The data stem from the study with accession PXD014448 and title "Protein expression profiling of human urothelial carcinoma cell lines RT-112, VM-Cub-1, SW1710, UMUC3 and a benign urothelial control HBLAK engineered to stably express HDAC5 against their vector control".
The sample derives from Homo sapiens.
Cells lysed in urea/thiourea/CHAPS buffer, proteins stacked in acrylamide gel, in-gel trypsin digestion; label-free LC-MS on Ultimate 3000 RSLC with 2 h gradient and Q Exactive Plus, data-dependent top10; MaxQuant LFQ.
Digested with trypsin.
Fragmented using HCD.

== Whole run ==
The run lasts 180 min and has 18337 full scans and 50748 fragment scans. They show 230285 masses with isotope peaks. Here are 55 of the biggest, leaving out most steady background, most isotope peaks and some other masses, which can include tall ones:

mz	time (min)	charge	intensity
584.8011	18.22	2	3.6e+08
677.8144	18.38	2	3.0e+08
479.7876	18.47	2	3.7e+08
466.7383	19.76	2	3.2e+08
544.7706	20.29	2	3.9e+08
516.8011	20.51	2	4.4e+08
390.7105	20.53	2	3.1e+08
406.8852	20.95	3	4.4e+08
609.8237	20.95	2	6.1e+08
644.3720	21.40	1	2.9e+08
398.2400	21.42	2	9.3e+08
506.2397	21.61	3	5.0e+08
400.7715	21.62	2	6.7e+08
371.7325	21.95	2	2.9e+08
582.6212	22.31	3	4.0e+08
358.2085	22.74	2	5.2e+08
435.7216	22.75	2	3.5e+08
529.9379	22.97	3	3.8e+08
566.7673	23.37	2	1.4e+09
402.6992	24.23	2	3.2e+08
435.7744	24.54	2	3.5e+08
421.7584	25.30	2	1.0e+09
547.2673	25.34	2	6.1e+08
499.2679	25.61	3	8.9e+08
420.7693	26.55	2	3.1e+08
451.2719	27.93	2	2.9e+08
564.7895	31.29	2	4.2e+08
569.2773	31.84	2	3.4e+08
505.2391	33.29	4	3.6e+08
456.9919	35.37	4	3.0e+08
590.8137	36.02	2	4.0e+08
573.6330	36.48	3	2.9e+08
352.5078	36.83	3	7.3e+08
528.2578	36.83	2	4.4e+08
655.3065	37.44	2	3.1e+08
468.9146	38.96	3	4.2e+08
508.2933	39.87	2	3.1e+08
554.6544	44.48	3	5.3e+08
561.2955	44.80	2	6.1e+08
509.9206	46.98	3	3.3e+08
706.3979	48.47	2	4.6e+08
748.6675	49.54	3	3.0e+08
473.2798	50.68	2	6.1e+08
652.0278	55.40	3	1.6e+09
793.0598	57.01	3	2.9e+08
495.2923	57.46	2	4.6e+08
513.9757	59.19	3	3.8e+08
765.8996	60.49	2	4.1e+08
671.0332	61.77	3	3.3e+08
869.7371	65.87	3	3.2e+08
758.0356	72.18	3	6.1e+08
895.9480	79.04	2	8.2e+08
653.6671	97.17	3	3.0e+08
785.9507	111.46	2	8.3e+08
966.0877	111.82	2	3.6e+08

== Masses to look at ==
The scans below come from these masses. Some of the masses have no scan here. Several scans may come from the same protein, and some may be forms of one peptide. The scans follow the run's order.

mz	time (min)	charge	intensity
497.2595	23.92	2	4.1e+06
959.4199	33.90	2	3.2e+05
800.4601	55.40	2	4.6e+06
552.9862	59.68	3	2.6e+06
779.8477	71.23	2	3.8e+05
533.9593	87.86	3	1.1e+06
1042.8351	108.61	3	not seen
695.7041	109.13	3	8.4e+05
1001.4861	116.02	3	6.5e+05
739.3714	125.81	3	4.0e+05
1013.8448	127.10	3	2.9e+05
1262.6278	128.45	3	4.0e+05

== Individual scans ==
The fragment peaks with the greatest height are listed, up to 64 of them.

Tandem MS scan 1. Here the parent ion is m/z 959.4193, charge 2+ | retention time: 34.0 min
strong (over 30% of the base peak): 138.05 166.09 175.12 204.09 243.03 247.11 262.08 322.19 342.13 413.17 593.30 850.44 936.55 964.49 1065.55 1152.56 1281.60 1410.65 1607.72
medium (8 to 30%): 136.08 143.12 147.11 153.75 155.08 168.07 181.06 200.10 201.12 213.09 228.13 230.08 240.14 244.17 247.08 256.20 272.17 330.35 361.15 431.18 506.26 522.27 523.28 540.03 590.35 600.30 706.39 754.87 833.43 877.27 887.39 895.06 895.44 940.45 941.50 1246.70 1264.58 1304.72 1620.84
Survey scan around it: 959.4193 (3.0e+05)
Labelled peaks: {"y1": 175.12, "y2": 322.19, "y4": 522.27, "y5": 593.30, "y6": 706.39, "y8": 850.44, "y9": 964.49, "y10": 1065.55, "y11": 1152.56, "y12": 1281.60, "y13": 1410.65, "b2": 247.11, "b3": 361.15, "y12-NH3": 1264.58, "y15-CH4SO": 1607.72, "int SL": 201.12, "int M(ox)N": 262.08}
Best hit: VM(ox)NM(ox)EESTNGSLAAEFR
Posterior probability: 0.99
Protein: Signal transducer and activator of transcription 1-alpha/beta (STAT1, P42224)

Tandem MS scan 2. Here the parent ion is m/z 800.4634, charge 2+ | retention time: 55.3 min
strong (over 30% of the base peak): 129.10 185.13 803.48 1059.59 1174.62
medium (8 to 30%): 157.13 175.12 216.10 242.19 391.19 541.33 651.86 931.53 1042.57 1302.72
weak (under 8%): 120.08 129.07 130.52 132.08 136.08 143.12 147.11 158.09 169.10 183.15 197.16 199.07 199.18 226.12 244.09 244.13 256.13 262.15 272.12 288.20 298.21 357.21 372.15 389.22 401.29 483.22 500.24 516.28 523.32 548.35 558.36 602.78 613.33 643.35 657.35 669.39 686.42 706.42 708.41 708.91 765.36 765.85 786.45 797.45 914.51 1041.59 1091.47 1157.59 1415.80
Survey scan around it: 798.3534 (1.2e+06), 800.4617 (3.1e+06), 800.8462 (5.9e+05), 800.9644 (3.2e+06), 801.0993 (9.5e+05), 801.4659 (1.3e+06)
Labelled peaks: {"y1": 175.12, "y2": 288.20, "y3": 401.29, "y4": 548.35, "y6": 706.42, "y7": 803.48, "y8": 931.53, "y9": 1059.59, "y10": 1174.62, "y11": 1302.72, "y11(2+)": 651.86, "y12": 1415.80, "y12(2+)": 708.41, "b2": 185.13, "b3": 298.21, "b5": 541.33, "b6": 669.39, "b7": 797.45, "y1-NH3": 158.09, "y7-NH3": 786.45, "y8-NH3": 914.51, "y9-H2O": 1041.59, "y9-NH3": 1042.57, "y10-NH3": 1157.59, "y11-NH3(2+)": 643.35, "b5-H2O": 523.32, "a2": 157.13, "int DQ-CO": 216.10, "int QP": 226.12, "int LK": 242.19, "int DQ": 244.09, "int KD": 244.13, "int PGT": 256.13, "int LKD": 357.21, "int DQQ": 372.15, "int KDQQ": 500.24, "int PGTFL": 516.28, "imm F": 120.08, "y12(2+)+i": 708.91}
Best hit: ALLKDQQPGTFLLR
Posterior probability: 0.99
Protein: Signal transducer and activator of transcription 1-alpha/beta (STAT1, P42224)

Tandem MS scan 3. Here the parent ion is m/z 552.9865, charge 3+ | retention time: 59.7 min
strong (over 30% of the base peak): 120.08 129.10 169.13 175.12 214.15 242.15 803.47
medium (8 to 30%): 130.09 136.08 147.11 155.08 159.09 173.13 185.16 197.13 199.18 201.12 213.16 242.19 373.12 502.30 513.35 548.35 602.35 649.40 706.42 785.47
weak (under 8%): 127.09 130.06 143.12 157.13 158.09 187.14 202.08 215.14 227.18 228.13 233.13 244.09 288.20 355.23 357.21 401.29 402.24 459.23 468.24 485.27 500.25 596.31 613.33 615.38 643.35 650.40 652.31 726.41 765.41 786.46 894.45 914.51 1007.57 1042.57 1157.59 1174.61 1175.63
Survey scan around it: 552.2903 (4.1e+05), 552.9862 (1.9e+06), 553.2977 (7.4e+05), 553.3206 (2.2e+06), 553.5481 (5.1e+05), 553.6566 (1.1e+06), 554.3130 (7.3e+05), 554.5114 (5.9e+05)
Against scan 2, this peptide measures about 57.03 Da heavier. The peaks in common include scan 2's y1, y2, y3, y4, y6, y7 and y10. Moved by the same mass: scan 2's b2 to 242.15, b3 to 355.23, b6 to 726.41.
Labelled peaks: {"y1": 175.12, "y2": 288.20, "y3": 401.29, "y4": 548.35, "y5": 649.40, "y6": 706.42, "y7": 803.47, "y7(2+)": 402.24, "y10": 1174.61, "b2": 242.15, "b3": 355.23, "b6": 726.41, "y1-NH3": 158.09, "y7-H2O": 785.47, "y7-NH3": 786.46, "y8-NH3": 914.51, "y9-NH3": 1042.57, "y10-NH3": 1157.59, "y11-NH3(2+)": 643.35, "a2": 214.15, "int PG-CO": 127.09, "int PG": 155.08, "int LL-CO": 199.18, "int LL": 227.18, "int LK": 242.19, "int DQ": 244.09, "int LKD": 357.21, "int LKDQ": 485.27, "int KDQQ": 500.25, "imm F": 120.08}
Best hit: (cam)-ALLKDQQPGTFLLR
Posterior probability: 0.75
Protein: Signal transducer and activator of transcription 1-alpha/beta (STAT1, P42224), if the peptide is right

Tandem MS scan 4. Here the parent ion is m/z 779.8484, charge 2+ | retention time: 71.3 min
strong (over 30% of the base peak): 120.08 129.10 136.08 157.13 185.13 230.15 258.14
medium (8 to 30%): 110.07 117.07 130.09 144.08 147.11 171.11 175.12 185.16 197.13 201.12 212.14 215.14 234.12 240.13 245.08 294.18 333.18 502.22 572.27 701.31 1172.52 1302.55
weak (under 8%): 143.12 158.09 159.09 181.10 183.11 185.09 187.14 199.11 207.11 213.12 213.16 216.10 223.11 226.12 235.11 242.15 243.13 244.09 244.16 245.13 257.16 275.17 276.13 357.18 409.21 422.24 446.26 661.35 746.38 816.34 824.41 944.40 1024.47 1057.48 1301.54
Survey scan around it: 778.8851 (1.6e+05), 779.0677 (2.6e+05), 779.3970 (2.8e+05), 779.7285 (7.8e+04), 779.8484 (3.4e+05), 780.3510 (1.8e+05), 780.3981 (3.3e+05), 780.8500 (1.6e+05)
Labelled peaks: {"y1": 147.11, "y2": 294.18, "y3": 409.21, "y4": 572.27, "y5": 701.31, "y6": 816.34, "y7": 944.40, "y8": 1057.48, "y9": 1172.52, "y10": 1301.54, "b2": 258.14, "b4": 502.22, "y1-H2O": 129.10, "y1-NH3": 130.09, "b2-H2O": 240.13, "a1": 117.07, "a2": 230.15, "int LE-CO": 215.14, "int QD-CO": 216.10, "int LQ": 242.15, "int LE": 243.13, "int QD": 244.09, "int ED": 245.08, "int DLQ": 357.18, "imm F": 120.08, "imm Y": 136.08, "y10+i": 1302.55}
Best hit: (cam)-SLEDLQDEYDFK
Posterior probability: 0.70
Protein: Signal transducer and activator of transcription 1-alpha/beta (STAT1, P42224), if the peptide is right

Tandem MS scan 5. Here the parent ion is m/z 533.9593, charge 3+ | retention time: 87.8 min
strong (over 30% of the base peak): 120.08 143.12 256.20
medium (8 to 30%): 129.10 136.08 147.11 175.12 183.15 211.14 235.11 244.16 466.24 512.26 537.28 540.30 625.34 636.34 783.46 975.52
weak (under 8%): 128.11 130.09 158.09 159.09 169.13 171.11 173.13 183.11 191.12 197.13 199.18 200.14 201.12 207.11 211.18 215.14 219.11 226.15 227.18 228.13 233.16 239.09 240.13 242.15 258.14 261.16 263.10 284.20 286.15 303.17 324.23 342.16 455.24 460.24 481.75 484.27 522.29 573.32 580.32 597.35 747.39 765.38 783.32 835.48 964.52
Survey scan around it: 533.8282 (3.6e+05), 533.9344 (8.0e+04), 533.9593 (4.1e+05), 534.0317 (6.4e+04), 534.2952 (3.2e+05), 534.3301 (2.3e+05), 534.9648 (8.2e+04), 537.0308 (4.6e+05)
Labelled peaks: {"y1": 175.12, "y2": 303.17, "y3": 466.24, "y4": 537.28, "y5": 636.34, "y6": 765.38, "y8": 975.52, "b1": 171.11, "b2": 228.13, "b4": 512.26, "b5": 625.34, "b7": 835.48, "b8": 964.52, "y1-NH3": 158.09, "y2-NH3": 286.15, "a1": 143.12, "a2": 200.14, "a4": 484.27, "a5": 597.35, "int LP-CO": 183.15, "int AY-CO": 207.11, "int LP": 211.14, "int AY": 235.11, "int LPL": 324.23, "int GFH": 342.16, "int GFHL": 455.24, "imm F": 120.08, "imm Y": 136.08}
Best hit: (cam)-LGFHLPLEVAYQR
Posterior probability: 0.70
Protein: Plectin (PLEC, Q15149), if the peptide is right

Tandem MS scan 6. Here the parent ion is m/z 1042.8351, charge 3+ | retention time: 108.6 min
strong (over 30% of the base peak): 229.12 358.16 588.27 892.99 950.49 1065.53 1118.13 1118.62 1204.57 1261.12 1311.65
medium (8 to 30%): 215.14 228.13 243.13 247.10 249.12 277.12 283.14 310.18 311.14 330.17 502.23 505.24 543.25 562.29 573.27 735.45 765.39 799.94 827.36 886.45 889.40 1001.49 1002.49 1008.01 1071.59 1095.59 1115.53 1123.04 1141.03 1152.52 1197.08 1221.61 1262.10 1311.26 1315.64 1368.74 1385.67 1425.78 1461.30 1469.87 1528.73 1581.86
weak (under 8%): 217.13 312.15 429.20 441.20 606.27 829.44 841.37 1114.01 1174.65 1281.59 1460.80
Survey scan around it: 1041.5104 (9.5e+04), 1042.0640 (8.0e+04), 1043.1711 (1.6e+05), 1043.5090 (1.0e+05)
Labelled peaks: {"y13(2+)": 799.94, "y15(2+)": 892.99, "y16(2+)": 950.49, "y17(2+)": 1008.01, "y18(2+)": 1065.53, "y19(2+)": 1123.04, "y20(2+)": 1204.57, "y21(2+)": 1261.12, "y22(2+)": 1311.65, "b2": 229.12, "b3": 358.16, "b5": 606.27, "y9-NH3": 1095.59, "b5-H2O": 588.27, "a3": 330.17, "int TI": 215.14, "int LE": 243.13, "int FT": 249.12, "int EF": 277.12, "int EGLE": 429.20}
Best hit: DLEFTIYDDDDVSPFLEGLEERPQRK
Posterior probability: 0.90
Protein: Proteasome subunit alpha type-1 (PSMA1, P25786)

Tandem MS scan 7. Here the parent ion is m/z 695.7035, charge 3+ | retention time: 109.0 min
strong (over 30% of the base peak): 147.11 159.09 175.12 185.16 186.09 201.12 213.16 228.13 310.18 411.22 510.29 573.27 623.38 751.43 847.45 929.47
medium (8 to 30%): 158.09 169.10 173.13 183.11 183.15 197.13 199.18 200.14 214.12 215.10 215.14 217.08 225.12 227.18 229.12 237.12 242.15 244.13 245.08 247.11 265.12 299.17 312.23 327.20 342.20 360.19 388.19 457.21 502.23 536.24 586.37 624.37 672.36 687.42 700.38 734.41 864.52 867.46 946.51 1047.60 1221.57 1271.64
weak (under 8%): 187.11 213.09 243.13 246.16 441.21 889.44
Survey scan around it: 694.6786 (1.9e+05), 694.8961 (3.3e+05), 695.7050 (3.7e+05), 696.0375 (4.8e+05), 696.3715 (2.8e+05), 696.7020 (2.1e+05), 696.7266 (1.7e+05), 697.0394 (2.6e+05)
Labelled peaks: {"y1": 147.11, "y2": 310.18, "y3": 411.22, "y4": 510.29, "y5": 623.38, "y6": 751.43, "y7": 864.52, "y10": 1271.64, "y11(2+)": 700.38, "b3": 388.19, "b4": 502.23, "b5": 573.27, "b8": 929.47, "b10": 1221.57, "y6-NH3": 734.41, "a2": 247.11, "a3": 360.19, "int INA": 299.17, "int KDYE": 536.24}
Best hit: (pyro)-QYINAIKDYELQLVTYK
Posterior probability: 0.99
Protein: Plectin (PLEC, Q15149)

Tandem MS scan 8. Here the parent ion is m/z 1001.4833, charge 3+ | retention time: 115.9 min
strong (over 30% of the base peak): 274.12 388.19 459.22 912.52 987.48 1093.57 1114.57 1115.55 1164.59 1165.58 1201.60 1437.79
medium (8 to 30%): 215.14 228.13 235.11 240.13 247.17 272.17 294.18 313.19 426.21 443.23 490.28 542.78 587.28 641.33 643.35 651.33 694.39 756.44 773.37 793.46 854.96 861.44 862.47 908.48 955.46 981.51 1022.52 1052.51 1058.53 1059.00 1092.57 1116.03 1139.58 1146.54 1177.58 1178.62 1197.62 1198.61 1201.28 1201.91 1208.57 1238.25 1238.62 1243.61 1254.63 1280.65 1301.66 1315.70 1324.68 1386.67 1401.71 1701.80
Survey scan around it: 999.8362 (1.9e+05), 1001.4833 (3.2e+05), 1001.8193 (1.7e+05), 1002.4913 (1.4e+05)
Labelled peaks: {"y6": 694.39, "y7": 793.46, "y8": 908.48, "y9": 1022.52, "y10": 1093.57, "y11": 1164.59, "y12": 1301.66, "y12(2+)": 651.33, "y18(2+)": 1059.00, "y19(2+)": 1115.55, "y20(2+)": 1208.57, "b3": 388.19, "b4": 459.22, "b5": 587.28, "b6": 773.37, "b11": 1386.67, "b13": 1701.80, "b15(2+)": 955.46, "b10-NH3": 1254.63, "b19-NH3(2+)": 1146.54, "int LAQ": 313.19}
Best hit: (pyro)-QYLAQWLEKQDWEHAANDVSFATIR
Posterior probability: 0.99
Protein: Signal transducer and activator of transcription 1-alpha/beta (STAT1, P42224)

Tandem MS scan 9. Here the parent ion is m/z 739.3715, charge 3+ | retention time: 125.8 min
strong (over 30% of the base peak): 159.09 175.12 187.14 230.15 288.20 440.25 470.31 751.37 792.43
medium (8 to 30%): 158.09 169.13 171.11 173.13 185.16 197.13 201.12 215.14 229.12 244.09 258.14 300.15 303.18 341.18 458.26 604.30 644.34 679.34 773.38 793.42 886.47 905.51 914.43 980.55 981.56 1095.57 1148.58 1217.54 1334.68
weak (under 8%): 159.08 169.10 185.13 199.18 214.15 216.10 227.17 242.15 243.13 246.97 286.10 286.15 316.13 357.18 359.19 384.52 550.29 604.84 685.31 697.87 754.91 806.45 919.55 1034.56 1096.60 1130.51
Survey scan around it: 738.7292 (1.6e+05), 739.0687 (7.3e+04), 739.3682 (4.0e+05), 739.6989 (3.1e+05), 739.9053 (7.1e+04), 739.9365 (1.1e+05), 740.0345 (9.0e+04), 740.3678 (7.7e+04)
Labelled peaks: {"y1": 175.12, "y2": 303.18, "y5": 604.30, "y6": 751.37, "y7": 914.43, "y9": 1130.51, "y10": 1217.54, "b1": 159.08, "b2": 258.14, "b3": 359.19, "b4": 458.26, "b5": 644.34, "b6": 773.38, "b7": 886.47, "y1-NH3": 158.09, "y2-NH3": 286.15, "b3-H2O": 341.18, "b4-H2O": 440.25, "a2": 230.15, "int VT-CO": 173.13, "int LI-CO": 199.18, "int VT": 201.12, "int EL-CO": 215.14, "int LI": 227.17, "int EL": 243.13, "int WE": 316.13, "imm W": 159.09}
Best hit: (cam)-TVTVWELISSEYFTAEQR
Posterior probability: 0.85
Protein: Plectin (PLEC, Q15149)

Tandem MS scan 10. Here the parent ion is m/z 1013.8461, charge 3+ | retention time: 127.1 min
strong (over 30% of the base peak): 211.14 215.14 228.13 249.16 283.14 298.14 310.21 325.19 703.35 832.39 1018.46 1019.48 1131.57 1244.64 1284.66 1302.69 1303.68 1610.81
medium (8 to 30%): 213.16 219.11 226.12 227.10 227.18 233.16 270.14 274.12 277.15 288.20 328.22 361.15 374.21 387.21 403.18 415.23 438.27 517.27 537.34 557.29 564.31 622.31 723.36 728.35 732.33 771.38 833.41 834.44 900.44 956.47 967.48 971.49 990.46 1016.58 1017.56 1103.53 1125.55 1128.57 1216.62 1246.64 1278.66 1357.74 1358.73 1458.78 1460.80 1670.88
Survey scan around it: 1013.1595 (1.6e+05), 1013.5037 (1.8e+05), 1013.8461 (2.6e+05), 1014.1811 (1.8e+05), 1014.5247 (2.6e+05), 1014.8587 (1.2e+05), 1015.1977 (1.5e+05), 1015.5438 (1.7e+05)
Labelled peaks: no ion series assigned
Best hit: ASDQARPGPEIMRTIPEEELTDNWRK
Posterior probability: 0.25
Close rivals: QTTTYKLPNRVDGTGFVVYDGAVFFN(deam)K isolated at M+1 (prob. 0.15)

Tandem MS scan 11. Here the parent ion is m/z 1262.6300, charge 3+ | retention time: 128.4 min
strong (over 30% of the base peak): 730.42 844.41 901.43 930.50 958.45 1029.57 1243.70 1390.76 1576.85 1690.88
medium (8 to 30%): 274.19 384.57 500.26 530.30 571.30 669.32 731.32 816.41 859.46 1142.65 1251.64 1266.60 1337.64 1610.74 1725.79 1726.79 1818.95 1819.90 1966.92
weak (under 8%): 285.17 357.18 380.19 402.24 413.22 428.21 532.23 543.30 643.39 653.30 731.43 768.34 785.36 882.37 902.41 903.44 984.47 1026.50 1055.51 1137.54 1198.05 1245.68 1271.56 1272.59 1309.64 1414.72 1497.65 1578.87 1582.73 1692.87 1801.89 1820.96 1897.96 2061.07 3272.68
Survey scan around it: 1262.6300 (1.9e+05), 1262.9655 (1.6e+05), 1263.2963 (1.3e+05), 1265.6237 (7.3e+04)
Labelled peaks: {"y2": 274.19, "y3": 402.24, "y4": 530.30, "y5": 643.39, "y6": 730.42, "y7": 859.46, "y8": 930.50, "y9": 1029.57, "y10": 1142.65, "y11": 1243.70, "y12": 1390.76, "y13": 1576.85, "y14": 1690.88, "y15": 1818.95, "b2": 285.17, "b3": 413.22, "b4": 500.26, "b5": 571.30, "b6": 731.32, "b7": 844.41, "b8": 901.43, "b9": 958.45, "b10": 1055.51, "b12": 1266.60, "b13": 1337.64, "b13(2+)": 669.32, "b14": 1497.65, "b15": 1610.74, "b16": 1725.79, "b18": 1966.92, "b21(2+)": 1198.05, "y21-NH3(2+)": 1251.64, "a5": 543.30, "a7": 816.41, "a13": 1309.64, "int LDQ": 357.18, "int PPNA": 380.19, "int PPNAC(cam)L": 653.30, "b16+i": 1726.79}
Best hit: RQQSAC(cam)IGGPPNAC(cam)LDQLQNWFTIVAESLQQVR isolated at M+1
Posterior probability: 0.99
Protein: Signal transducer and activator of transcription 1-alpha/beta (STAT1, P42224)

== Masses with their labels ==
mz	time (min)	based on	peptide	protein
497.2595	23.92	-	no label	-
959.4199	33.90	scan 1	VM(ox)NM(ox)EESTNGSLAAEFR	STAT1
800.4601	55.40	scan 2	ALLKDQQPGTFLLR	STAT1
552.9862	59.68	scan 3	(cam)-ALLKDQQPGTFLLR (uncertain)	STAT1, if the peptide is right
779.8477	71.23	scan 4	(cam)-SLEDLQDEYDFK (uncertain)	STAT1, if the peptide is right
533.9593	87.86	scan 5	(cam)-LGFHLPLEVAYQR (uncertain)	PLEC, if the peptide is right
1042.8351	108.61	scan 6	DLEFTIYDDDDVSPFLEGLEERPQRK	PSMA1
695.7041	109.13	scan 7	(pyro)-QYINAIKDYELQLVTYK	PLEC
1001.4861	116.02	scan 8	(pyro)-QYLAQWLEKQDWEHAANDVSFATIR	STAT1
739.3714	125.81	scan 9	(cam)-TVTVWELISSEYFTAEQR	PLEC
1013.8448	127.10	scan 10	ASDQARPGPEIMRTIPEEELTDNWRK (only a guess)	-
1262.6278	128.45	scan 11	RQQSAC(cam)IGGPPNAC(cam)LDQLQNWFTIVAESLQQVR isolated at M+1	STAT1

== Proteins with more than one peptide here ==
- Scans 1, 2, 8 and 11: 4 peptides of Signal transducer and activator of transcription 1-alpha/beta (STAT1, P42224). These scans cover residues 32-56, 242-274, 389-405 and 589-602 of its 750 residues. Scans 3 and 4 may belong here too.
- Scans 7 and 9: 2 peptides of Plectin (PLEC, Q15149). These scans cover residues 1411-1427 and 3387-3404 of its 4684 residues. Scan 5 may belong here too.